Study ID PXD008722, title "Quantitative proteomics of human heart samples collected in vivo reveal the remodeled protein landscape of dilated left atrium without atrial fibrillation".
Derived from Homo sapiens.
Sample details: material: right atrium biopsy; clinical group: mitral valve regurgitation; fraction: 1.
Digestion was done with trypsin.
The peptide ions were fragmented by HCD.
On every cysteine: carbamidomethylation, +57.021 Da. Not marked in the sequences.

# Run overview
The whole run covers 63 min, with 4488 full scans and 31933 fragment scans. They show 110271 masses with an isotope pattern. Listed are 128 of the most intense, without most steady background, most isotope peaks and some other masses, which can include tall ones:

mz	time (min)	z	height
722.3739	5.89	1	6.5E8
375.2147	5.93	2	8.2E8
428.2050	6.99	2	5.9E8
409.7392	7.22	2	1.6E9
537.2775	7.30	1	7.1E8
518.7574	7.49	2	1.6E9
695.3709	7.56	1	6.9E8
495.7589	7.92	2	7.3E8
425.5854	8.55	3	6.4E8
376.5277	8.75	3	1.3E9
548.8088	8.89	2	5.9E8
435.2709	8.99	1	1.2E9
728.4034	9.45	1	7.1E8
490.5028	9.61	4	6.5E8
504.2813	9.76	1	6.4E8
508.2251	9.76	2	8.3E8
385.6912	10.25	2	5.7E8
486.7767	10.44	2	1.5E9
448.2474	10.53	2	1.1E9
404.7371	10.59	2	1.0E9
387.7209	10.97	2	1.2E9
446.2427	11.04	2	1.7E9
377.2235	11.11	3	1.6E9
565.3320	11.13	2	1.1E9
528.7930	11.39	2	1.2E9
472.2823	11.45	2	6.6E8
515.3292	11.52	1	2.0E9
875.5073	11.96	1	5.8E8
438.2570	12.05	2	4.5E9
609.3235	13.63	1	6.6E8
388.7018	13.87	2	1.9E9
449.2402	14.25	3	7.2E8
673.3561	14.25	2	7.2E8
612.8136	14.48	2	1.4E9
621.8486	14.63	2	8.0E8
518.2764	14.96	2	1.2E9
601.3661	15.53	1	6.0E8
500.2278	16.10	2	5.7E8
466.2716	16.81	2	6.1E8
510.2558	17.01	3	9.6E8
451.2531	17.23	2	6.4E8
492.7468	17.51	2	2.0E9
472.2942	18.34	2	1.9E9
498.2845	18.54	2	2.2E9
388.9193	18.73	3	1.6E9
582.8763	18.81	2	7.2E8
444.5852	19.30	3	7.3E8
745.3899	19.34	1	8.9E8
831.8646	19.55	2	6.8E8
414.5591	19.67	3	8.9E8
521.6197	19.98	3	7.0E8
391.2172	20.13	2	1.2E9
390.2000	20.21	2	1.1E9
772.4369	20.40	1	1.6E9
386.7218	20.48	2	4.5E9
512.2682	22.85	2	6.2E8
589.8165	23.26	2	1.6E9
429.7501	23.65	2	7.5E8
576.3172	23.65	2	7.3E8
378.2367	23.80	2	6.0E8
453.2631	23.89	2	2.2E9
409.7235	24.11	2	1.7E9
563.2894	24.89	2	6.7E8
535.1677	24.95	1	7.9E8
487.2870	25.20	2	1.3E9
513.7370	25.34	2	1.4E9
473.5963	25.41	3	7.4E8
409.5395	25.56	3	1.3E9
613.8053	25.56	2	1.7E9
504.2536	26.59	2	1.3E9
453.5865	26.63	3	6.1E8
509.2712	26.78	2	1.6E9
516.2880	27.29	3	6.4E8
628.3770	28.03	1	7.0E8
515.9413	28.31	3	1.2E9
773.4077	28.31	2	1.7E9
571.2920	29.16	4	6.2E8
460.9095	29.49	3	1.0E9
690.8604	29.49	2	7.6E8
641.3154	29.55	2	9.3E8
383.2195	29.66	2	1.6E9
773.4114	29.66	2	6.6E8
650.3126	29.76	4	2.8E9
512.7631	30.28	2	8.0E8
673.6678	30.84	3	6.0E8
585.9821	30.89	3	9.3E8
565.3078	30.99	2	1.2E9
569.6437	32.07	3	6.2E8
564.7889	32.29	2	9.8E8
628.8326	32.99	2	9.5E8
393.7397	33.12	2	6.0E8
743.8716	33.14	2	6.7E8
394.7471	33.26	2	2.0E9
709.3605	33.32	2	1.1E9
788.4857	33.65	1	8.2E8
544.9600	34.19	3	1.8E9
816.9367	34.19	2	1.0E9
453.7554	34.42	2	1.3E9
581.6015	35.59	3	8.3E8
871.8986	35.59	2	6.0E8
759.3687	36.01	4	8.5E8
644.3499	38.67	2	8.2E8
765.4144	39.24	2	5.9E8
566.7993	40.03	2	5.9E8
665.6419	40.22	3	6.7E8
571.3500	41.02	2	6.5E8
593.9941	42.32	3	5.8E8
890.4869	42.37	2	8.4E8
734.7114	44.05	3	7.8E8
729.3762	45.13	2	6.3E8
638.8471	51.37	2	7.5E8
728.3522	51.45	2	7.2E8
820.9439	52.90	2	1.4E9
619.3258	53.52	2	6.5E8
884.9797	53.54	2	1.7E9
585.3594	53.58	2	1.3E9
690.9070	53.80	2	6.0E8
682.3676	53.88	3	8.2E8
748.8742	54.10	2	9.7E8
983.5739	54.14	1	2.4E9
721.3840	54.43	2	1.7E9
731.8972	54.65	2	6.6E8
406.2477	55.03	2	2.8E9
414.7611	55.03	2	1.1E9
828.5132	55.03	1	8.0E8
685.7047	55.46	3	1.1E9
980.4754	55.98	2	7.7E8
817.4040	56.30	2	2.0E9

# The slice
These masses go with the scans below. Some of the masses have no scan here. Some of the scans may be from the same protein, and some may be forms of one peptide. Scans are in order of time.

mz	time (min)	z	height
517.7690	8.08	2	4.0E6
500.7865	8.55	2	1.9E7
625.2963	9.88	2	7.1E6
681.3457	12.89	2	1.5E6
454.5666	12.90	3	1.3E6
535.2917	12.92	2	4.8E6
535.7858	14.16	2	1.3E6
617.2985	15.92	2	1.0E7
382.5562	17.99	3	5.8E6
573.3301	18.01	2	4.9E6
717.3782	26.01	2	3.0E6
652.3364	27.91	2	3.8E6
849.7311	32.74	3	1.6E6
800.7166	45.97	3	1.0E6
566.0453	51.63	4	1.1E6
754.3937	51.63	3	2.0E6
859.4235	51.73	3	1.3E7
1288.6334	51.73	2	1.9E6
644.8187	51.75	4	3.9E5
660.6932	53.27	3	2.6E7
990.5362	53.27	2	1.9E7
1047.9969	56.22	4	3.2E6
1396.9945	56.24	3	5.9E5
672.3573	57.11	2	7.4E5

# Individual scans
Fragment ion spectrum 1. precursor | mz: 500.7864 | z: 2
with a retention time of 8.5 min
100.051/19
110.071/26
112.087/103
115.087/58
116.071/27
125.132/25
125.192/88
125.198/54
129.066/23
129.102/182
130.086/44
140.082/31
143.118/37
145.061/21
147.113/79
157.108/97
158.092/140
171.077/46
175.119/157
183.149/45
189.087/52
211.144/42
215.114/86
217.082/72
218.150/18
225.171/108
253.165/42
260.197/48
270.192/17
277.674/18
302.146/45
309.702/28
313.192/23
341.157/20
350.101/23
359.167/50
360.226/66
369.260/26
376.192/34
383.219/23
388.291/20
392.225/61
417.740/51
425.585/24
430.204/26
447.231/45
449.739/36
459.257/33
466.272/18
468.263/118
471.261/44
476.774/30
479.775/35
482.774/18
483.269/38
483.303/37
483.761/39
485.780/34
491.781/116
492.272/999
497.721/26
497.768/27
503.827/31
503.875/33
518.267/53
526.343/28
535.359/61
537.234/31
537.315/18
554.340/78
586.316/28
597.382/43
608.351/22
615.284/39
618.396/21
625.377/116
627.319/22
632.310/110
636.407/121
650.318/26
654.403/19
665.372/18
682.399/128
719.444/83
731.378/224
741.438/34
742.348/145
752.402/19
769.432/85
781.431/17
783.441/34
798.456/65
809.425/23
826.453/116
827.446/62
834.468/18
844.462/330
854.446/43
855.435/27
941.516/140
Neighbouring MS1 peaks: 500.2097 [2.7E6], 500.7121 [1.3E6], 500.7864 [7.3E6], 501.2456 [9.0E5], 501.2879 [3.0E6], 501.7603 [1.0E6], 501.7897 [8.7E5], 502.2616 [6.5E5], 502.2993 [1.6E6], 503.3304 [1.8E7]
Explained peaks: y1+ +R = 175.119, y4+ +GSG = 376.192, y5+ +A = 447.231, y6+ +A = 518.267, y7+ +N = 632.310, y8+ +V = 731.378, y9+ +L = 844.462, b2+ +RL = 270.192, b3+ +V = 369.260, b4+ +N = 483.303, b5+ +A = 554.340, b5++ = 277.674, b6+ +A = 625.377, b6++ = 313.192, b7+ +G = 682.399, b8+ +S = 769.432, b9+ +G = 826.453, y1-H2O+ = 157.108, y1-NH3+ = 158.092, y2-NH3+ = 215.114, y3-NH3+ = 302.146, y4-NH3+ = 359.167, y5-NH3+ = 430.204, y7-NH3+ = 615.284, b2-NH3+ = 253.165, b4-NH3+ = 466.272, b5-NH3+ = 537.315, b6-NH3+ = 608.351, b7-NH3+ = 665.372, b8-NH3+ = 752.402, b9-NH3+ = 809.425, a5+ = 526.343, a6+ = 597.382, a7+ = 654.403, a8+ = 741.438, a9+ = 798.456, prec-H2O++ = 491.781, prec-NH3++ = 492.272, internal-AG = 129.066, internal-GS = 145.061, imm R-NH3 = 112.087
First choice: RLVNAAGSGR
Conf.: 99%

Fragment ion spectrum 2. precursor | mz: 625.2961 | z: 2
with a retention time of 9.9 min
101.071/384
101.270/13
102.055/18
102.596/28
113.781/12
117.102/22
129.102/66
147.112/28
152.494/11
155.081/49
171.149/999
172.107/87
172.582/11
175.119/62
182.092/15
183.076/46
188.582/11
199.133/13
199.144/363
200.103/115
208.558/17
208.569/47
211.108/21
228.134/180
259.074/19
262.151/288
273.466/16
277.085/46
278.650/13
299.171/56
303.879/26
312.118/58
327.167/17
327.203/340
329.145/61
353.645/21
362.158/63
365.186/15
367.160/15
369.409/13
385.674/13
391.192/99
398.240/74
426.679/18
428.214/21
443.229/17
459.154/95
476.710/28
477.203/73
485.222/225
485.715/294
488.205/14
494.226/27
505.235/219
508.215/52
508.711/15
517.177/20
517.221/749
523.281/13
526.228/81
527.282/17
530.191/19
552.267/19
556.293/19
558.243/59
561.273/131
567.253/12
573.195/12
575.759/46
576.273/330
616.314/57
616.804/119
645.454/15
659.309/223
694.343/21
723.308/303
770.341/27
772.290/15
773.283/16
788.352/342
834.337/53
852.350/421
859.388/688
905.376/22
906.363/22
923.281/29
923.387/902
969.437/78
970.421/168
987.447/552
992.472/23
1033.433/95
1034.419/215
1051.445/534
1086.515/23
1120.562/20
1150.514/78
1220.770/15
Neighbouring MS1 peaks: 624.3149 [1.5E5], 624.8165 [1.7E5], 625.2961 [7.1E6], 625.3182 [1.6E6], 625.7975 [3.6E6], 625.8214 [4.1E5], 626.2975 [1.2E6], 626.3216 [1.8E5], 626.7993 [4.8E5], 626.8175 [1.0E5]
Explained peaks: y1+ +R = 175.119, y2+ +S = 262.151, y3+ +E = 391.192, y4+ +N = 505.235, y5+ +A = 576.273, y6+ +M(ox) = 723.308, y6++ = 362.158, y7+ +E = 852.350, y7++ = 426.679, y8+ +A = 923.387, y9+ +Q = 1051.445, y9++ = 526.228, y10+ +V = 1150.514, y10++ = 575.759, b2+ +VV = 199.144, b3+ +Q = 327.203, b4+ +A = 398.240, b5+ +E = 527.282, y4-NH3+ = 488.205, y6-CH4SO+ = 659.309, y6-NH3++ = 353.645, y7-CH4SO+ = 788.352, y7-H2O+ = 834.337, y8-CH4SO+ = 859.388, y8-H2O+ = 905.376, y8-NH3+ = 906.363, y9-CH4SO+ = 987.447, y9-H2O+ = 1033.433, y9-NH3+ = 1034.419, y9-CH4SO++ = 494.226, y9-H2O++ = 517.221, y10-CH4SO+ = 1086.515, y10-NH3++ = 567.253, b9-H2O+ = 970.421, a2+ = 171.149, internal-QA-CO = 172.107, internal-QA = 200.103, internal-VQ = 228.134, internal-EM(ox)-H2O = 259.074, internal-EM(ox) = 277.085, internal-VQA = 299.171, internal-QAE = 329.145, internal-VQAE = 428.214, imm Q = 101.071, imm E = 102.055
First choice: VVQAEM(ox)ANESR
Conf.: 99%

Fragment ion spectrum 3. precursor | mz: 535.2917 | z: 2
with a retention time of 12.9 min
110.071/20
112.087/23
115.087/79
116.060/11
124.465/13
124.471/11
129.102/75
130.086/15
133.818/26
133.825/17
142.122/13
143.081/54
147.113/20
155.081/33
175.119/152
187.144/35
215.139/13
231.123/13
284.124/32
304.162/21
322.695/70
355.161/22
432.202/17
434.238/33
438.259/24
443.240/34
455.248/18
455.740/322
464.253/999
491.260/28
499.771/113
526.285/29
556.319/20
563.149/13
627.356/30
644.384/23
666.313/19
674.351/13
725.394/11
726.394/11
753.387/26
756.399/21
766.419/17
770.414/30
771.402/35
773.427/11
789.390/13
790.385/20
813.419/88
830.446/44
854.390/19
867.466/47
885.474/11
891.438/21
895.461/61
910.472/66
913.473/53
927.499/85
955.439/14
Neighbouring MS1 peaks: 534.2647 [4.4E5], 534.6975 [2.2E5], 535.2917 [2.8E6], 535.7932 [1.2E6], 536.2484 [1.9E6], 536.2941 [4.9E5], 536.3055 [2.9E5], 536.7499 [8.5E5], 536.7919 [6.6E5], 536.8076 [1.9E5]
Explained peaks: y1+ +R = 175.119, y2+ +E = 304.162, y5+ +ALR = 644.384, y5++ = 322.695, y6+ +E = 773.427, y7+ +G = 830.446, y8+ +P = 927.499, y8++ = 464.253, y9++ +A = 499.771, b2+ +AA = 143.081, b8+ = 766.419, b9+ +E = 895.461, y3-NH3+ = 443.240, y4-NH3+ = 556.319, y5-NH3+ = 627.356, y6-NH3+ = 756.399, y7-NH3+ = 813.419, y8-NH3+ = 910.472, y8-H2O++ = 455.248, y8-NH3++ = 455.740, y9-NH3++ = 491.260, a2+ = 115.087, a9+ = 867.466, prec-H2O++ = 526.285, internal-PG = 155.081, internal-PGE = 284.124, internal-APGE = 355.161, imm R-NH3 = 112.087
First choice: AAPGEALRER
Conf.: 99%

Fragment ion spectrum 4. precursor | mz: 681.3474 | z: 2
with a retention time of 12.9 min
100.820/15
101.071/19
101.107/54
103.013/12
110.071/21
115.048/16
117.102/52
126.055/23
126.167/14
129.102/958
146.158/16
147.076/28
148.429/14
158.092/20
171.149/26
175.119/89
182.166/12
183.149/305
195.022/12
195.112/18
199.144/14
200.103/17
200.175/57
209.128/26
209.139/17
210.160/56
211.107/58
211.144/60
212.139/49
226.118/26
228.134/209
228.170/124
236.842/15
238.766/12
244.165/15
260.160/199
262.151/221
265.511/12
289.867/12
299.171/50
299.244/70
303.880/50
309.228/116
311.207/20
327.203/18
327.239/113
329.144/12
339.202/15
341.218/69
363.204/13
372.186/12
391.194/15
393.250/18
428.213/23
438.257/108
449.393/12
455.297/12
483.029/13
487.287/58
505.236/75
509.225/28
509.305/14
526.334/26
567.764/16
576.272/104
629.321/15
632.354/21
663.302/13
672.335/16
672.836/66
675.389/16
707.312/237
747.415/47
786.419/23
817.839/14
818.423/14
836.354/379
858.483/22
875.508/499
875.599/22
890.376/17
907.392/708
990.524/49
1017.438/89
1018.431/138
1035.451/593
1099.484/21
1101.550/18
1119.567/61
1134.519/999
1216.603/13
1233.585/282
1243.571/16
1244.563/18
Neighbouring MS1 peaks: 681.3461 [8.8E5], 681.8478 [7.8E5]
Compared with scan 2, this peptide measures about 112.10 Da heavier. Shared peaks include that scan's y1+, y2+, y3+, y4+ and y5+.
Explained peaks: y1+ +R = 175.119, y2+ +S = 262.151, y3+ +E = 391.194, y4+ +N = 505.236, y5+ +A = 576.272, y6+ +M = 707.312, y7+ +E = 836.354, y8+ +A = 907.392, y9+ +Q = 1035.451, y10+ +V = 1134.519, y10++ = 567.764, y11+ +V = 1233.585, b2+ +KV = 228.170, b3+ +V = 327.239, b4+ +Q = 455.297, b5+ +A = 526.334, b7+ +EM = 786.419, y1-NH3+ = 158.092, y9-H2O+ = 1017.438, y9-NH3+ = 1018.431, y9-H2O++ = 509.225, b2-H2O+ = 210.160, b2-NH3+ = 211.144, b3-H2O+ = 309.228, b5-NH3+ = 509.305, a1+ = 101.107, a2+ = 200.175, a3+ = 299.244, prec-H2O++ = 672.335, prec-NH3++ = 672.836, internal-VV-CO = 171.149, internal-VV = 199.144, internal-QA = 200.103, internal-VQ = 228.134, internal-VQA = 299.171, internal-VVQ = 327.203, internal-QAE = 329.144, internal-VQAE = 428.213, imm Q = 101.071
First choice: KVVQAEMANESR
Conf.: 99%

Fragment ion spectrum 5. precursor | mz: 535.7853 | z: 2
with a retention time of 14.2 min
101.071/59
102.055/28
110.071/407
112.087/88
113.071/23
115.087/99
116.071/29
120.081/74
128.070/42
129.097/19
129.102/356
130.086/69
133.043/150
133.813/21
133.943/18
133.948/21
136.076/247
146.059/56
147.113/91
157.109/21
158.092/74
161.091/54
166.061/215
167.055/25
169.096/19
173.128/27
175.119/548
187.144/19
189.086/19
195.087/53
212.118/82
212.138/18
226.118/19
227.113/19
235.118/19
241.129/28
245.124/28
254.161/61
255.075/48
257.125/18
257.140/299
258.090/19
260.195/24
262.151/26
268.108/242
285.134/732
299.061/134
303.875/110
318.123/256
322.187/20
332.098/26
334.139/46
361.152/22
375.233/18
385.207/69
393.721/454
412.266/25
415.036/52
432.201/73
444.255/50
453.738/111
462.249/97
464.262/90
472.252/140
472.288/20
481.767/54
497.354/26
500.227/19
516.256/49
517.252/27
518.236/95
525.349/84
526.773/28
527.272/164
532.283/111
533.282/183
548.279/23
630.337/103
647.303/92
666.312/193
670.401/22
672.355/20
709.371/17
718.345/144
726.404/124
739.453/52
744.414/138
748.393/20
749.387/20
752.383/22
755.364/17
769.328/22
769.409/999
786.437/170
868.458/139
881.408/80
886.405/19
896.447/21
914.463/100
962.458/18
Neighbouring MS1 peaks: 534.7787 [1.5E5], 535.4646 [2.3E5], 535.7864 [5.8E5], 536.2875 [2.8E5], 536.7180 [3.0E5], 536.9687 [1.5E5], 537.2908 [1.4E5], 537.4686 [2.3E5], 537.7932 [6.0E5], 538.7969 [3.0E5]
Explained peaks: y1+ +R = 175.119, y2+ +F = 322.187, y4+ +PN = 533.282, y6+ +PR = 786.437, y6++ = 393.721, y7++ +H = 462.249, b2+ +FH = 285.134, b6+ = 749.387, b7+ +F = 896.447, y1-H2O+ = 157.109, y1-NH3+ = 158.092, y4-NH3+ = 516.256, y5-NH3+ = 672.355, y6-NH3+ = 769.409, y6-NH3++ = 385.207, y7-NH3++ = 453.738, a2+ = 257.140, a7+ = 868.458, prec-NH3++ = 527.272, internal-HP = 235.118, internal-PR = 254.161, imm H = 110.071, imm R-NH3 = 112.087, imm F = 120.081
First choice: FHPRPNFR
Conf.: 95%

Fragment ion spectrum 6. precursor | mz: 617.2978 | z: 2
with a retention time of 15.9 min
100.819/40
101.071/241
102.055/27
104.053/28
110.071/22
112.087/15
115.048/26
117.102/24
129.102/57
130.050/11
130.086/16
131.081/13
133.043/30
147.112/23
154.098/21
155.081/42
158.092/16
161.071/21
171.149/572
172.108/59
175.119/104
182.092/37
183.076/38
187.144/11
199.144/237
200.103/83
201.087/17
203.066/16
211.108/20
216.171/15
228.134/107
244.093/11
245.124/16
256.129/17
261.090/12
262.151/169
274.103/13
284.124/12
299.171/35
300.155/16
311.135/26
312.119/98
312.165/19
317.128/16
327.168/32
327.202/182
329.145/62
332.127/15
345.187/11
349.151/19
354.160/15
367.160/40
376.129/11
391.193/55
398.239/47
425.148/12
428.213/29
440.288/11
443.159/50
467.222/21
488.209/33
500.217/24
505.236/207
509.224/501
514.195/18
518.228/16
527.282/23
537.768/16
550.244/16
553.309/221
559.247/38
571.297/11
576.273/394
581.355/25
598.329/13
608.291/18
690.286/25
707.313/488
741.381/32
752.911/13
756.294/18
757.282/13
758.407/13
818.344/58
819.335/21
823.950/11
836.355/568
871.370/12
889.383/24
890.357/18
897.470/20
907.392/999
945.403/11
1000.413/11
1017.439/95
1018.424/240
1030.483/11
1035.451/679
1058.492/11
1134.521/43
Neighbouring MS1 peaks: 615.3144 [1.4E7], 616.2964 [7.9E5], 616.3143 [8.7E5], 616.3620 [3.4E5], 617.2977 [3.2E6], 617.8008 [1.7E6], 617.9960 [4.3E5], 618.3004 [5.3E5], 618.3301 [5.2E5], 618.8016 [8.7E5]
Compared with scan 2, the neutral mass is about 16.00 Da lighter. Shared peaks include scan 2's b3+, b4+, b5+, y1+, y2+, y3+, y4+ and y5+. Moved by the same mass, divided by the ion's charge: that scan's y6+ to 707.313, y6++ to 354.160, y7+ to 836.355, y8+ to 907.392, y9+ to 1035.451.
Explained peaks: y1+ +R = 175.119, y2+ +S = 262.151, y3+ +E = 391.193, y4+ +N = 505.236, y5+ +A = 576.273, y6+ +M = 707.313, y6++ = 354.160, y7+ +E = 836.355, y8+ +A = 907.392, y9+ +Q = 1035.451, y9++ = 518.228, y10+ +V = 1134.521, b2+ +VV = 199.144, b3+ +Q = 327.202, b4+ +A = 398.239, b5+ +E = 527.282, y1-NH3+ = 158.092, y2-NH3+ = 245.124, y4-NH3+ = 488.209, y5-NH3+ = 559.247, y6-NH3+ = 690.286, y7-H2O+ = 818.344, y7-NH3+ = 819.335, y8-H2O+ = 889.383, y9-H2O+ = 1017.439, y9-NH3+ = 1018.424, y9-H2O++ = 509.224, a2+ = 171.149, prec-H2O++ = 608.291, internal-QA-CO = 172.108, internal-AE-H2O = 183.076, internal-QA = 200.103, internal-AE = 201.087, internal-VQ = 228.134, internal-NE = 244.093, internal-EM = 261.090, internal-VQA = 299.171, internal-QAE-H2O = 311.135, internal-MAN = 317.128, internal-QAE = 329.145, internal-AEM = 332.127, internal-VQAE = 428.213, imm Q = 101.071, imm E = 102.055, imm M = 104.053, imm R-NH3 = 112.087
First choice: VVQAEMANESR
Conf.: 99%

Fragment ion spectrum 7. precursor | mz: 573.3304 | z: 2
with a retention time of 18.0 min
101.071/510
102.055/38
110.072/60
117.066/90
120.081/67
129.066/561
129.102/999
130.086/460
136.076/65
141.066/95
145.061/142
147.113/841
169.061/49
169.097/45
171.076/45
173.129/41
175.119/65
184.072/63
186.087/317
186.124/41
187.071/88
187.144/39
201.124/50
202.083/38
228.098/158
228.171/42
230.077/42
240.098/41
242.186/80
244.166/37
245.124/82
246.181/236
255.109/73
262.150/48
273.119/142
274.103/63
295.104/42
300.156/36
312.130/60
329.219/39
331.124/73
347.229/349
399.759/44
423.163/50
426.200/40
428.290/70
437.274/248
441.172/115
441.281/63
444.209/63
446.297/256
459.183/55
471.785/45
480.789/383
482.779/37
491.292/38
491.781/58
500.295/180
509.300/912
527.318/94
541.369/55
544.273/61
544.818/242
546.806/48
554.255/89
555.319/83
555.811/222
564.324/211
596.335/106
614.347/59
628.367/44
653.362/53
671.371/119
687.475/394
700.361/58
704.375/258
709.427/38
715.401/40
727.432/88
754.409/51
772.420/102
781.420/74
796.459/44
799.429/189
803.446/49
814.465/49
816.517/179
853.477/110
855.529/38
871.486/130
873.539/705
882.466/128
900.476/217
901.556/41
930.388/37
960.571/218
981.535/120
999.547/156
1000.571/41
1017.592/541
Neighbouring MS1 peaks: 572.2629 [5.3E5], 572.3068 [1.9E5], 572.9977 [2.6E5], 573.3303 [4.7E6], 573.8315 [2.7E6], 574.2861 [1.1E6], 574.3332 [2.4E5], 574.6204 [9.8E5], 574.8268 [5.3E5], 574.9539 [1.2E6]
Explained peaks: y1+ +K = 147.113, y2+ +V = 246.181, y3+ +T = 347.229, y4+ +V = 446.297, y6+ +LK = 687.475, y7+ +E = 816.517, y8+ +G = 873.539, y8++ = 437.274, y9+ +S = 960.571, y9++ = 480.789, y10+ +G = 1017.592, y10++ = 509.300, y11++ +A = 544.818, b2+ +GA = 129.066, b3+ +G = 186.087, b4+ +S = 273.119, b6+ +GE = 459.183, b8+ +LK = 700.361, b9+ +V = 799.429, b10+ +T = 900.476, b11+ +V = 999.547, y1-H2O+ = 129.102, y1-NH3+ = 130.086, y2-H2O+ = 228.171, y3-H2O+ = 329.219, y4-H2O+ = 428.290, y7-H2O++ = 399.759, y8-H2O+ = 855.529, y9-H2O++ = 471.785, y10-NH3+ = 1000.571, y10-H2O++ = 500.295, b4-H2O+ = 255.109, b5-H2O+ = 312.130, b6-H2O+ = 441.172, b7-H2O+ = 554.255, b9-H2O+ = 781.420, b10-H2O+ = 882.466, b11-H2O+ = 981.535, a2+ = 101.071, a4+ = 245.124, prec-H2O++ = 564.324, internal-GS-CO = 117.066, internal-GS = 145.061, internal-GE-H2O = 169.061, internal-VT-CO = 173.129, internal-GSG-H2O = 184.072, internal-GE = 187.071, internal-VT = 201.124, internal-GSG = 202.083, internal-LK = 242.186, internal-SGE = 274.103, internal-GEL = 300.156, internal-GSGE = 331.124, imm E = 102.055
First choice: GAGSGELKVTVK
Conf.: 99%

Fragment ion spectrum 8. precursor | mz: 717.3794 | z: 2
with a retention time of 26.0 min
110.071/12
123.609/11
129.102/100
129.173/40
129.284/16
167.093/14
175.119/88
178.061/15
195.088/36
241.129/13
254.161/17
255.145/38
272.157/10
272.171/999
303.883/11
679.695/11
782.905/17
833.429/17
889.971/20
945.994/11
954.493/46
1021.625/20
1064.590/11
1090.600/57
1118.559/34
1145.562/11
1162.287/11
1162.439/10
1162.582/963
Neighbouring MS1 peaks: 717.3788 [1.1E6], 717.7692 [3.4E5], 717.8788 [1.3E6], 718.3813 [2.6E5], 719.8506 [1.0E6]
Explained peaks: y1+ +R = 175.119, y2+ +P = 272.171, b11+ = 1162.582, y2-H2O+ = 254.161, y2-NH3+ = 255.145, b2-NH3+ = 241.129, b11-NH3+ = 1145.562
First choice: TRIGLAQYSGDPR
Conf.: 60%

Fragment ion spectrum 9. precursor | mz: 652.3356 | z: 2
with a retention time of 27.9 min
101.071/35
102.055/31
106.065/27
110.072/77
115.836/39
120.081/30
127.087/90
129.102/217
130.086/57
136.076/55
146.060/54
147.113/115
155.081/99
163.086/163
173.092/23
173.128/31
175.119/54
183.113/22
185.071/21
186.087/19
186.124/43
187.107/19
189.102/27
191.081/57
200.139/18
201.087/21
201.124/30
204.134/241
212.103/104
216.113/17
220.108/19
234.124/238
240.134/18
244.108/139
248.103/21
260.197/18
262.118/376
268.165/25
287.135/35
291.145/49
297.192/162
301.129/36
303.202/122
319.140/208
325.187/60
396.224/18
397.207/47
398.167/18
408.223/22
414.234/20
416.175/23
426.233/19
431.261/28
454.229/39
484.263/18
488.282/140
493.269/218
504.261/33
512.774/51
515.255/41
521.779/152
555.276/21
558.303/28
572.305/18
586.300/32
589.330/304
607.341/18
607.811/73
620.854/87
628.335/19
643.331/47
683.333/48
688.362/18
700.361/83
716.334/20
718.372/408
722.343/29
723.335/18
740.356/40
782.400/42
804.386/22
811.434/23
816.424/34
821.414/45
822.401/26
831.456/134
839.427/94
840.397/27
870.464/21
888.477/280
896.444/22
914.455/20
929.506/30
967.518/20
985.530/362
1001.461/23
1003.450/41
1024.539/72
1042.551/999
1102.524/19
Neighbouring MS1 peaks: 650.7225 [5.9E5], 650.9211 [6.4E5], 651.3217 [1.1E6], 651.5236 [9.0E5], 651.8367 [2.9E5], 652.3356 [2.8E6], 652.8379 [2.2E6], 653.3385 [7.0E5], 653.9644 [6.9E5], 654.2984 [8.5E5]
Explained peaks: y1+ +K = 147.113, y2+ +G = 204.134, y3+ +V = 303.202, y4+ +Q = 431.261, y5+ +G = 488.282, y6+ +T = 589.330, y7+ +E = 718.372, y8+ +L = 831.456, y9+ +G = 888.477, y10+ +P = 985.530, y10++ = 493.269, y11+ +G = 1042.551, y11++ = 521.779, b2+ +AW(kyn) = 262.118, b3+ +G = 319.140, b6+ +PGL = 586.300, b10+ = 1001.461, y1-H2O+ = 129.102, y1-NH3+ = 130.086, y2-H2O+ = 186.124, y2-NH3+ = 187.107, y4-NH3+ = 414.234, y6-NH3+ = 572.305, y7-H2O+ = 700.361, y9-H2O+ = 870.464, y10-H2O+ = 967.518, y10-H2O++ = 484.263, y11-H2O+ = 1024.539, y11-H2O++ = 512.774, y12-H2O++ = 607.811, b2-H2O+ = 244.108, b3-H2O+ = 301.129, a2+ = 234.124, a3+ = 291.145, a6+ = 558.303, prec-H2O++ = 643.331, internal-GP-CO = 127.087, internal-GP = 155.081, internal-GQ = 186.087, internal-GPG = 212.103, internal-W(kyn)G-CO = 220.108, internal-W(kyn)G = 248.103, internal-PGL = 268.165, internal-TGQ = 287.135, internal-GPGL = 325.187, internal-PGLE = 397.207, internal-ETGQ = 416.175, internal-PGLETG = 555.276, imm Q = 101.071, imm E = 102.055
First choice: AW(kyn)GPGLETGQVGK
Conf.: 90%

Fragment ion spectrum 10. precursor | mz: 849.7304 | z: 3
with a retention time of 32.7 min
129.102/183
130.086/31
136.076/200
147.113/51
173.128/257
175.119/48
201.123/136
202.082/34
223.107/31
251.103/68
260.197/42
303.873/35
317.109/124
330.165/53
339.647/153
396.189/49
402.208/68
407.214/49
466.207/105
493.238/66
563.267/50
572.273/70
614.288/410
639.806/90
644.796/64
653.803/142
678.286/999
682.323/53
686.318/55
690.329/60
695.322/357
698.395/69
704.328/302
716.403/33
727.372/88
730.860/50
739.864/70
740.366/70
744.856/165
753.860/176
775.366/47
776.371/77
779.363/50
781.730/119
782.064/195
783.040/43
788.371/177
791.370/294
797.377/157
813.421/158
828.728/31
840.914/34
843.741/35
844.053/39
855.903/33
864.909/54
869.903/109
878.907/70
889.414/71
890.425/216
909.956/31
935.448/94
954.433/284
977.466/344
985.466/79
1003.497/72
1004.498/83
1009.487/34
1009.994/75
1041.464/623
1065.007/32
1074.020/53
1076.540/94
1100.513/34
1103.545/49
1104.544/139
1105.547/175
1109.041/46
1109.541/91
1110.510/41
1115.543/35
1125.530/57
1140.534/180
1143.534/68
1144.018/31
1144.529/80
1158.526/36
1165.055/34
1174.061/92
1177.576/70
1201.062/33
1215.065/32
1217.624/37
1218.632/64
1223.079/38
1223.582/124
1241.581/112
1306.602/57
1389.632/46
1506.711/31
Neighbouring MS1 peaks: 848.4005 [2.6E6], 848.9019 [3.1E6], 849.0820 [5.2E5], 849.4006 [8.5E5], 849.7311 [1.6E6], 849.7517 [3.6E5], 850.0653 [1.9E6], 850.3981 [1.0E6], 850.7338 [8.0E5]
Explained peaks: y1+ +R = 175.119, y4+ +M(ox)SG = 466.207, y6+ +PD = 678.286, y6++ = 339.647, y7+ +L = 791.370, y7++ = 396.189, y8+ +Y = 954.433, y9+ +S = 1041.464, y10+ +V = 1140.534, y11+ +T = 1241.581, b6+ = 698.395, b7+ +N(deam) = 813.421, b7++ = 407.214, b9+ +GD = 985.466, b9++ = 493.238, b11+ +GT = 1143.534, b11++ = 572.273, b12+ +Y = 1306.602, b12++ = 653.803, b13++ +T = 704.328, b14+ +V = 1506.711, b14++ = 753.860, b15++ +S = 797.377, b16++ +Y = 878.907, b17++ +L = 935.448, b21++ = 1158.526, y4-CH4SO+ = 402.208, y6-CH4SO+ = 614.288, y7-CH4SO+ = 727.372, y9-CH4SO+ = 977.466, y10-CH4SO+ = 1076.540, y11-CH4SO+ = 1177.576, y11-H2O+ = 1223.582, b11-H2O+ = 1125.530, b11-H2O++ = 563.267, b12-H2O++ = 644.796, b13-H2O+ = 1389.632, b13-H2O++ = 695.322, b14-H2O++ = 744.856, b15-H2O++ = 788.371, b16-H2O++ = 869.903, a11+ = 1115.543, prec-NH3+++ = 844.053, internal-TV-CO = 173.128, internal-TV = 201.123, internal-SY-CO = 223.107, internal-SY = 251.103, imm Y = 136.076, b11+ iso1 = 1144.529
First choice: KANIRDN(deam)GDGTYTVSYLPDM(ox)SGR
Conf.: 95%

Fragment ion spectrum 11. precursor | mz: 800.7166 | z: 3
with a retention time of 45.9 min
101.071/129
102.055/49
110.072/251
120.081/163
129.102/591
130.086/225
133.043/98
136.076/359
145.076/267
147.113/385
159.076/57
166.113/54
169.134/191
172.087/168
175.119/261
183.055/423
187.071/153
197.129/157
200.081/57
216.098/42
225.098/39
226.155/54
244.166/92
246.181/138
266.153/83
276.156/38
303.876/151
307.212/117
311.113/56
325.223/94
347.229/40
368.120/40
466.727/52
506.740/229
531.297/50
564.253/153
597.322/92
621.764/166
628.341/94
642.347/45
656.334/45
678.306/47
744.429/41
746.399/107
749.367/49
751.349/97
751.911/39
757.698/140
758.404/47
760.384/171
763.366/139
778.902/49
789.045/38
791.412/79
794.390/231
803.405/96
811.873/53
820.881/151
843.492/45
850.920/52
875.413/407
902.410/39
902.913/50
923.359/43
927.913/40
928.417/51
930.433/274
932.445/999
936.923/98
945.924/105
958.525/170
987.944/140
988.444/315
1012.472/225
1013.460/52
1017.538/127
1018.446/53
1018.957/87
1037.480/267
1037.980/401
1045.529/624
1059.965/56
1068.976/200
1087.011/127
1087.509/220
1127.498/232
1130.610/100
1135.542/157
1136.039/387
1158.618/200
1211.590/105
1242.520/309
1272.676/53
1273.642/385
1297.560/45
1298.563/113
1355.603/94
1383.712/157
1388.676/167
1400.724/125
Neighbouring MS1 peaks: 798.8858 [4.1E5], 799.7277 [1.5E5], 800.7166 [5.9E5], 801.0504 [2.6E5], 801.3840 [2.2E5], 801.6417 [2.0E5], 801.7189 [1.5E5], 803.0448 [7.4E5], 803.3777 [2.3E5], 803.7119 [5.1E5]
Explained peaks: y1+ +K = 147.113, y2+ +V = 246.181, y3+ +T = 347.229, y5+ +SY = 597.322, y6+ +Y = 760.384, y7+ +D = 875.413, y8+ +H = 1012.472, y8++ = 506.740, y9+ +N(deam) = 1127.498, y9++ = 564.253, y10+ +D = 1242.520, y10++ = 621.764, y11+ +I = 1355.603, y11++ = 678.306, b2+ +GE = 187.071, b6+ = 656.334, b7+ +F = 803.405, b8+ +E = 932.445, b8++ = 466.727, b9+ +I = 1045.529, b10+ +I = 1158.618, b11+ +D = 1273.642, b12+ +N(deam) = 1388.676, b13++ +H = 763.366, b14++ +D = 820.881, b15++ +Y = 902.410, b16++ +S = 945.924, y1-H2O+ = 129.102, y1-NH3+ = 130.086, b14-H2O++ = 811.873, b16-H2O++ = 936.923, b17-H2O++ = 1018.446, b18-H2O++ = 1068.976, a2+ = 159.076, a6+ = 628.341, a9+ = 1017.538, internal-DN(deam)H = 368.120, imm E = 102.055, imm H = 110.072, imm F = 120.081, imm Y = 136.076, b15++ iso1 = 902.913
First choice: GEVVRDFEIIDN(deam)HDYSYTVK
Conf.: 99%

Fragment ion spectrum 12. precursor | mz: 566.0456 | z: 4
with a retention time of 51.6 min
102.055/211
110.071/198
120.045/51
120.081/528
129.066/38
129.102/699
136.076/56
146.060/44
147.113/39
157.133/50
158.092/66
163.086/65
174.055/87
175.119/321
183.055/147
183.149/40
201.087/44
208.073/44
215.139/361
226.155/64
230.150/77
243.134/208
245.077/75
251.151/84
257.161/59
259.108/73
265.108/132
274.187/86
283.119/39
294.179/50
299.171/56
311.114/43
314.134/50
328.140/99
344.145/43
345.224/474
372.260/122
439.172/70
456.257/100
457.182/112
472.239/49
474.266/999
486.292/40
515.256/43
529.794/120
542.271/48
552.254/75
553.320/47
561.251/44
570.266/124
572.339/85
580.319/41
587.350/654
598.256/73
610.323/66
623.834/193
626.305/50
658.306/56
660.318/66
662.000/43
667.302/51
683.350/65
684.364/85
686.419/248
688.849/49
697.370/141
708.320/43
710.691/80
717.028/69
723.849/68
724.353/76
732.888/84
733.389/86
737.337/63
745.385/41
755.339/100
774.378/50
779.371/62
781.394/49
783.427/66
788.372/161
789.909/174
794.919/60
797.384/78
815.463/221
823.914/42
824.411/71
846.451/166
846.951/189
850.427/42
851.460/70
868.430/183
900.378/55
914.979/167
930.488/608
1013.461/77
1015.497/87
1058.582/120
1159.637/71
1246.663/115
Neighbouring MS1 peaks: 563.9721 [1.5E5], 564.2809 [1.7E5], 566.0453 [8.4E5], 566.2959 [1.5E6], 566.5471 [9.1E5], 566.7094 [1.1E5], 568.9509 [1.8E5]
Explained peaks: y1+ +R = 175.119, y2+ +V = 274.187, y3+ +A = 345.224, y4+ +E = 474.266, y5+ +I = 587.350, y5++ = 294.179, y6+ +V = 686.419, y7+ +E = 815.463, y8+ +D = 930.488, y9+ +K = 1058.582, y9++ = 529.794, y10+ +T = 1159.637, y10++ = 580.319, y11+ +S = 1246.663, y11++ = 623.834, y12++ +F = 697.370, y13++ +A = 732.888, y14++ +N = 789.909, y15++ +L = 846.451, y16++ +H = 914.979, y16+++ = 610.323, b2+ +IE = 243.134, b4+ +W(kyn)H = 570.266, b5+ +L = 683.350, b7+ +NA = 868.430, b8+ +F = 1015.497, b12++ = 723.849, b13++ +E = 788.372, y1-NH3+ = 158.092, y2-NH3+ = 257.161, y4-H2O+ = 456.257, y12-NH3++ = 688.849, y14-NH3++ = 781.394, b4-H2O+ = 552.254, b7-H2O+ = 850.427, a2+ = 215.139, a4+ = 542.271, internal-EA = 201.087, internal-TK = 230.150, internal-DE = 245.077, internal-HL = 251.151, internal-LNA = 299.171, internal-W(kyn)H = 328.140, internal-DEV = 344.145, internal-EW(kyn)H-H2O = 439.172, internal-EW(kyn)H = 457.182, internal-KDEV = 472.239, imm E = 102.055, imm H = 110.071, imm F = 120.081, b12++ iso1 = 724.353, y13++ iso1 = 733.389, y15++ iso1 = 846.951
First choice: IEW(kyn)HLNAFSTKDEVIEAVR
Conf.: 90%

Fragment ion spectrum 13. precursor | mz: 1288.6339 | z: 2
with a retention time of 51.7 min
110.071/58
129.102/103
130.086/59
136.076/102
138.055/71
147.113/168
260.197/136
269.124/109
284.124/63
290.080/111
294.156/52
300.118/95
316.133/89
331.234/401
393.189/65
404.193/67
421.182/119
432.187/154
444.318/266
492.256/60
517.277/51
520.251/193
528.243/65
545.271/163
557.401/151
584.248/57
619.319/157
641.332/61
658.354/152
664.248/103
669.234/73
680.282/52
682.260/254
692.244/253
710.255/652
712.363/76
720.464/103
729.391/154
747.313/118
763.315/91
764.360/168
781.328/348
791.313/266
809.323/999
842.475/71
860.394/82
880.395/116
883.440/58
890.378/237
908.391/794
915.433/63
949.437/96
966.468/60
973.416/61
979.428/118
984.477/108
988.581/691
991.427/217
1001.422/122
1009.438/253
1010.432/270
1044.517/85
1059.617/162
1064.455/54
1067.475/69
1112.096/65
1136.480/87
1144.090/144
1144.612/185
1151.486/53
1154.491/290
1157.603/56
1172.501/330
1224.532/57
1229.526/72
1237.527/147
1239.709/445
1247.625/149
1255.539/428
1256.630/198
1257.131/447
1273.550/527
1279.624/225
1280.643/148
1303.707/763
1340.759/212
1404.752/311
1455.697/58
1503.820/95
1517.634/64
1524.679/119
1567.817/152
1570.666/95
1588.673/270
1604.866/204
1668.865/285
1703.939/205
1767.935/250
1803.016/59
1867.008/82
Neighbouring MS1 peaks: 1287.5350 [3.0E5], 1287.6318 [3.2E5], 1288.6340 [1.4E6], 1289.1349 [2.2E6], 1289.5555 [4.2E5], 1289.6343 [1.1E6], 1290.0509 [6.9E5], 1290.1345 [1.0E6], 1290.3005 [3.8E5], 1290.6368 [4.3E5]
Explained peaks: y1+ +K = 147.113, y2+ +I = 260.197, y3+ +A = 331.234, y4+ +I = 444.318, y5+ +L = 557.401, y6+ +Y = 720.464, y9+ +PGN = 988.581, y10+ +A = 1059.617, y12+ +PM(ox) = 1303.707, y13+ +T = 1404.752, y14+ +Y = 1567.817, y15+ +T = 1668.865, y16+ +V = 1767.935, y17+ +V = 1867.008, y21++ = 1144.090, b2+ +EC = 290.080, b6+ = 710.255, b7+ +V = 809.323, b8+ +V = 908.391, b9+ +T = 1009.438, b10+ +Y = 1172.501, b11+ +T = 1273.550, b13+ +PM(ox) = 1517.634, b14+ +A = 1588.673, b18++ = 1010.432, y1-H2O+ = 129.102, y1-NH3+ = 130.086, y12-CH4SO+ = 1239.709, y13-CH4SO+ = 1340.759, y14-CH4SO+ = 1503.820, y15-CH4SO+ = 1604.866, y16-CH4SO+ = 1703.939, y21-CH4SO++ = 1112.096, b6-H2O+ = 692.244, b7-H2O+ = 791.313, b8-H2O+ = 890.378, b9-H2O+ = 991.427, b10-H2O+ = 1154.491, b11-H2O+ = 1255.539, b14-CH4SO+ = 1524.679, b14-H2O+ = 1570.666, b18-H2O++ = 1001.422, a6+ = 682.260, a7+ = 781.328, a8+ = 880.395, prec-CH4SO++ = 1256.630, prec-H2O++ = 1279.624, internal-PGN = 269.124, internal-PEG = 284.124, internal-GHV = 294.156, internal-PM(ox)A = 316.133, internal-PEGH = 421.182, internal-PGNY = 432.187, internal-PEGHV = 520.251, internal-PGNYL = 545.271, internal-PM(ox)APGN = 584.248, internal-PEGHVV = 619.319, internal-PGNYLI = 658.354, imm H = 110.071, imm Y = 136.076, prec-CH4SO++ iso1 = 1257.131
First choice: ECPEGHVVTYTPM(ox)APGNYLIAIK
Conf.: 99%

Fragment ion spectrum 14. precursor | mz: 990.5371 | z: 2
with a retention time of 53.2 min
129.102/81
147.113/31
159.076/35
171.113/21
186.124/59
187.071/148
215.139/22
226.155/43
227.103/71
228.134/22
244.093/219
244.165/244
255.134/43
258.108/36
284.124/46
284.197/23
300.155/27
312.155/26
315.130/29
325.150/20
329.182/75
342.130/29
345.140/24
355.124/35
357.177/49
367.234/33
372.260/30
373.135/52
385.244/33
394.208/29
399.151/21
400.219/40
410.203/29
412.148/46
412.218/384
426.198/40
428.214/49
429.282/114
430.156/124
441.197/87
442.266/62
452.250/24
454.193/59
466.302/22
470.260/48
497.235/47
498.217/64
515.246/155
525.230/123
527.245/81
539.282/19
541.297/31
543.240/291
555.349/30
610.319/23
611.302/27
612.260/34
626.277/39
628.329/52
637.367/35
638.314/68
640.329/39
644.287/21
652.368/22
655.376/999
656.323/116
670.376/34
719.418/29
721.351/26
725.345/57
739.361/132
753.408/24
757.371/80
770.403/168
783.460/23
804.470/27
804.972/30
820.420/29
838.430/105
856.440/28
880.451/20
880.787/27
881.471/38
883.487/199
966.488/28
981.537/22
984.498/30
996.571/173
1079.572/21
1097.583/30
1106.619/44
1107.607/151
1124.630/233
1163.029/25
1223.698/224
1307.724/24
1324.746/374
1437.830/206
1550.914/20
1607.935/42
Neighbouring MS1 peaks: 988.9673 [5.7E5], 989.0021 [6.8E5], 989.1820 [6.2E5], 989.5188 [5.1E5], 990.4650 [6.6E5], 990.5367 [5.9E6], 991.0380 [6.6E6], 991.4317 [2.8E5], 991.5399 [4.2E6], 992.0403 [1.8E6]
Explained peaks: y1+ +K = 147.113, y2+ +P = 244.165, y3+ +K = 372.260, y4+ +G = 429.282, y6+ +PE = 655.376, y7+ +D = 770.403, y8+ +L = 883.487, y9+ +I = 996.571, y10+ +Q = 1124.630, y11+ +V = 1223.698, y12+ +T = 1324.746, y13+ +L = 1437.830, y13++ = 719.418, y14+ +L = 1550.914, y15+ +G = 1607.935, y15++ = 804.470, b2+ +DA = 187.071, b3+ +G = 244.093, b4+ +E = 373.135, b5+ +G = 430.156, b6+ +L = 543.240, b7+ +L = 656.323, b8+ +T = 757.371, b9+ +V = 856.440, b10+ +Q = 984.498, b11+ +I = 1097.583, y1-H2O+ = 129.102, y2-H2O+ = 226.155, y5-NH3+ = 541.297, y6-H2O+ = 637.367, y10-H2O+ = 1106.619, y10-NH3+ = 1107.607, y12-NH3+ = 1307.724, b4-H2O+ = 355.124, b5-H2O+ = 412.148, b6-H2O+ = 525.230, b7-H2O+ = 638.314, b8-H2O+ = 739.361, b9-H2O+ = 838.430, b10-H2O+ = 966.488, b11-H2O+ = 1079.572, a2+ = 159.076, a4+ = 345.140, a6+ = 515.246, a7+ = 628.329, prec-H2O++ = 981.537, internal-GL = 171.113, internal-GK = 186.124, internal-LT = 215.139, internal-PE = 227.103, internal-VQ = 228.134, internal-AGE = 258.108, internal-PEG = 284.124, internal-GLL = 284.197, internal-EGL = 300.155, internal-AGEG = 315.130, internal-TVQ = 329.182, internal-DPE = 342.130, internal-GEGL = 357.177, internal-GLLT = 385.244, internal-DPEG = 399.151, internal-PEGK = 412.218, internal-LTVQ = 442.266, internal-QILD = 470.260, y15++ iso1 = 804.972
First choice: DAGEGLLTVQILDPEGKPK
Conf.: 99%

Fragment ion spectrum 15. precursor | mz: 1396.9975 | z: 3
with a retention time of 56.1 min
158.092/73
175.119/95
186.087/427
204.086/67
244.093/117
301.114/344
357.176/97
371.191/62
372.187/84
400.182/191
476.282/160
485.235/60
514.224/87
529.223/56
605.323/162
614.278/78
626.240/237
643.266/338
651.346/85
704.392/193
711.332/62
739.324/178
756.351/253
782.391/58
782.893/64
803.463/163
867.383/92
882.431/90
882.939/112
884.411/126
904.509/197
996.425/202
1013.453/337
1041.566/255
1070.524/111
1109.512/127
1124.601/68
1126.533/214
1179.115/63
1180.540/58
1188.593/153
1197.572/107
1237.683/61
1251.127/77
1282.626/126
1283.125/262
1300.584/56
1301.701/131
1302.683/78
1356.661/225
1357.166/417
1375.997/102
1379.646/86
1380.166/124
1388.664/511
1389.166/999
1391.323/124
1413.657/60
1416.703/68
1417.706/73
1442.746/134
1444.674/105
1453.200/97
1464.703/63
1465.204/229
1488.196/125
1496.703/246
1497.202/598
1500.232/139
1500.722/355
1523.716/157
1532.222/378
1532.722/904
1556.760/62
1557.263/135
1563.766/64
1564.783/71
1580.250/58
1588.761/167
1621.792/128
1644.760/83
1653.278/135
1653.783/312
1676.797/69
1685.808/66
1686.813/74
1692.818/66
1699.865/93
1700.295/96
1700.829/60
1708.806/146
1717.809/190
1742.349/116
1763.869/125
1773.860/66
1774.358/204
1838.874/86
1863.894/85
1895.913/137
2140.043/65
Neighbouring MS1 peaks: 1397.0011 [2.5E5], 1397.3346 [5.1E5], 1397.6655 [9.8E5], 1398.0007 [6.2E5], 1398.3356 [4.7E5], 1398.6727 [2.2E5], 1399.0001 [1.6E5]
Explained peaks: y1+ +R = 175.119, y4+ +SLT = 476.282, y5+ +E = 605.323, y6+ +V = 704.392, y7+ +V = 803.463, y8+ +T = 904.509, y9+ +H = 1041.566, y10+ +M(ox) = 1188.593, y11++ +L = 651.346, y12+ +D = 1416.703, y13+ +F = 1563.766, y13++ = 782.391, y14+ +E = 1692.818, y15+ +A = 1763.869, y15++ = 882.431, y18+ +YNV = 2140.043, y18++ = 1070.524, y22++ = 1282.626, y24++ +PD = 1388.664, y25++ +E = 1453.200, y26++ +S = 1496.703, y27++ +A = 1532.222, y28++ +I = 1588.761, y29++ +E = 1653.278, y31++ +LQ = 1773.860, b2+ +NA = 186.087, b3+ +D = 301.114, b4+ +V = 400.182, b5+ +N = 514.224, b6+ +E = 643.266, b7+ +L = 756.351, b8+ +Q = 884.411, b9+ +E = 1013.453, b10+ +I = 1126.533, b11+ +A = 1197.572, b13+ +SE = 1413.657, y10-CH4SO+ = 1124.601, y11-CH4SO+ = 1237.683, y15-CH4SO+ = 1699.865, y24-CH4SO++ = 1356.661, y24-H2O++ = 1379.646, y26-CH4SO++ = 1464.703, y26-NH3++ = 1488.196, y27-NH3++ = 1523.716, y28-CH4SO++ = 1556.760, y28-NH3++ = 1580.250, y29-NH3++ = 1644.760, y30-NH3++ = 1708.806, b6-NH3+ = 626.240, b7-NH3+ = 739.324, b8-NH3+ = 867.383, b9-NH3+ = 996.425, b10-NH3+ = 1109.512, b11-NH3+ = 1180.540, a2+ = 158.092, a4+ = 372.187, prec-NH3+++ = 1391.323, internal-NE = 244.093, internal-NEL = 357.176, internal-ELQ = 371.191, internal-NELQ = 485.235, y13++ iso1 = 782.893, y15++ iso1 = 882.939, y22++ iso1 = 1283.125, y24-CH4SO++ iso1 = 1357.166, y24++ iso1 = 1389.166, y12+ iso1 = 1417.706, y26++ iso1 = 1497.202, y27++ iso1 = 1532.722, y28-CH4SO++ iso1 = 1557.263, y13+ iso1 = 1564.783, y29++ iso1 = 1653.783, y31++ iso1 = 1774.358
First choice: NADVNELQEIASEPDSTHVYNVAEFDLM(ox)HTVVESLTR
Conf.: 99%

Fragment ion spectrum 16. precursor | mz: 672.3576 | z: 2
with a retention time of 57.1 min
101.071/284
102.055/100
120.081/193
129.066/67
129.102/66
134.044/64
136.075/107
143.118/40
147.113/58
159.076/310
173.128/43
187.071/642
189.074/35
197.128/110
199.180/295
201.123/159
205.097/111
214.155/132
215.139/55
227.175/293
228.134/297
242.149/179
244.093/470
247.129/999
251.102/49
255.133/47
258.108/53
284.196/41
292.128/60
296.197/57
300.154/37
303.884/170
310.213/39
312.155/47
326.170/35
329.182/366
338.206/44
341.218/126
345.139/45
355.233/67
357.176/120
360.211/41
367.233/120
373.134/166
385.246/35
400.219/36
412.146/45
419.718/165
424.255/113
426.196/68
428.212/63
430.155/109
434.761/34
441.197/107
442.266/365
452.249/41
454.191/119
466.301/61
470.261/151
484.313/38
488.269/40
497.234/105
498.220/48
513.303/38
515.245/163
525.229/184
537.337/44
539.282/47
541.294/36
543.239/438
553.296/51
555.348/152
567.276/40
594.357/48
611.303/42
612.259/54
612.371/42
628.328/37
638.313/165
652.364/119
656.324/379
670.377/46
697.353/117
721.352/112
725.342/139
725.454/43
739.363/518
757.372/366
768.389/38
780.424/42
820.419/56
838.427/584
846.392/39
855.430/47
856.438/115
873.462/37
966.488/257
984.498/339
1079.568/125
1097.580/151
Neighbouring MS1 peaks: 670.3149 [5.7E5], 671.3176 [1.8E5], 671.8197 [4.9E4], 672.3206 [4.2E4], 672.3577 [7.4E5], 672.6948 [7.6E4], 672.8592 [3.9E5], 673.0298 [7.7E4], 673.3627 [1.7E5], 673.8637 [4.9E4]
Relative to scan 14, this peptide measures about 636.36 Da lighter. Recurring here: that scan's b4+, b5+, b6+, b7+, b8+, b9+, b10+ and b11+. Shifted by that mass: that scan's y7+ to 134.044 (y1+ here), y8+ to 247.129 (y2+ here), y9+ to 360.211 (y3+ here), y10+ to 488.269 (y4+ here).
Explained peaks: y1+ +D = 134.044, y2+ +L = 247.129, y3+ +I = 360.211, y4+ +Q = 488.269, b2+ +DA = 187.071, b3+ +G = 244.093, b4+ +E = 373.134, b5+ +G = 430.155, b6+ +L = 543.239, b7+ +L = 656.324, b8+ +T = 757.372, b9+ +V = 856.438, b10+ +Q = 984.498, b11+ +I = 1097.580, y4-H2O+ = 470.261, y6-H2O+ = 670.377, b5-H2O+ = 412.146, b6-H2O+ = 525.229, b7-H2O+ = 638.313, b8-H2O+ = 739.363, b9-H2O+ = 838.427, b10-H2O+ = 966.488, b11-H2O+ = 1079.568, a2+ = 159.076, a4+ = 345.139, a6+ = 515.245, a7+ = 628.328, internal-AG = 129.066, internal-TV-CO = 173.128, internal-LT-H2O = 197.128, internal-LL-CO = 199.180, internal-TV = 201.123, internal-QI-CO = 214.155, internal-LT = 215.139, internal-LL = 227.175, internal-VQ = 228.134, internal-QI = 242.149, internal-AGE = 258.108, internal-GLL = 284.196, internal-EGL = 300.154, internal-TVQ = 329.182, internal-VQI = 341.218, internal-QIL = 355.233, internal-GEGL = 357.176, internal-GLLT = 385.246, internal-LTVQ = 442.266, imm Q = 101.071, imm E = 102.055
First choice: DAGEGLLTVQILD
Conf.: 99%

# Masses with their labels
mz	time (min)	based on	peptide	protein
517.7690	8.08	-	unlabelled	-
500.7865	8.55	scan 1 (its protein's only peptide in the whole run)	RLVNAAGSGR	SCG2 (rests on one peptide)
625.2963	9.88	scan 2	VVQAEM(ox)ANESR	FSD2
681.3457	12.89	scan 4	KVVQAEMANESR	FSD2
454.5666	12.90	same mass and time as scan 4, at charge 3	KVVQAEMANESR	FSD2
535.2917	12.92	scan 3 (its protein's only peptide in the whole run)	AAPGEALRER	LUZP1 (rests on one peptide)
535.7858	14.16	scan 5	FHPRPNFR	FLNC
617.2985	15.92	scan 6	VVQAEMANESR	FSD2
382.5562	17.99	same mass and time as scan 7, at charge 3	GAGSGELKVTVK	FLNC (or a close relative)
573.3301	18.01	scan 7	GAGSGELKVTVK	FLNC (or a close relative)
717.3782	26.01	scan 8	TRIGLAQYSGDPR (uncertain)	COL14A1, if the peptide is right
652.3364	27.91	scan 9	AW(kyn)GPGLETGQVGK	FLNC
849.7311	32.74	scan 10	KANIRDN(deam)GDGTYTVSYLPDM(ox)SGR	FLNC
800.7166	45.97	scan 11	GEVVRDFEIIDN(deam)HDYSYTVK	FLNC
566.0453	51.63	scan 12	IEW(kyn)HLNAFSTKDEVIEAVR	COL14A1
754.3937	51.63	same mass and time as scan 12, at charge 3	IEW(kyn)HLNAFSTKDEVIEAVR	COL14A1
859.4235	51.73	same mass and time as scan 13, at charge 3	ECPEGHVVTYTPM(ox)APGNYLIAIK	FLNC
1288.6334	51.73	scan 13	ECPEGHVVTYTPM(ox)APGNYLIAIK	FLNC
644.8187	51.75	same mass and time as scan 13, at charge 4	ECPEGHVVTYTPM(ox)APGNYLIAIK	FLNC
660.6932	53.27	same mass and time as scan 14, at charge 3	DAGEGLLTVQILDPEGKPK	FLNC
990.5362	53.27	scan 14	DAGEGLLTVQILDPEGKPK	FLNC
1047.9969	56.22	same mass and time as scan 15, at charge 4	NADVNELQEIASEPDSTHVYNVAEFDLM(ox)HTVVESLTR	COL14A1
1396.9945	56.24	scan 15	NADVNELQEIASEPDSTHVYNVAEFDLM(ox)HTVVESLTR	COL14A1
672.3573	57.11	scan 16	DAGEGLLTVQILD	FLNC

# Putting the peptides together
- Scans 2, 4 and 6: 2 peptides of Fibronectin type III and SPRY domain-containing protein 2 (FSD2, A1L4K1). These scans cover residues 45-56 of its 749 residues.
- Scans 5, 7, 9, 10, 11, 13, 14 and 16: 8 peptides of Filamin-C (FLNC, Q14315). These scans cover residues 86-93, 503-514, 576-588, 912-931, 1568-1609 and 2554-2576 of its 2725 residues. 1 of the peptides could also come from a close relative.
- Scans 12 and 15: 2 peptides of Collagen alpha-1(XIV) chain (COL14A1, Q05707). These scans cover residues 208-226 and 296-332 of its 1796 residues. Scan 8 may belong here too.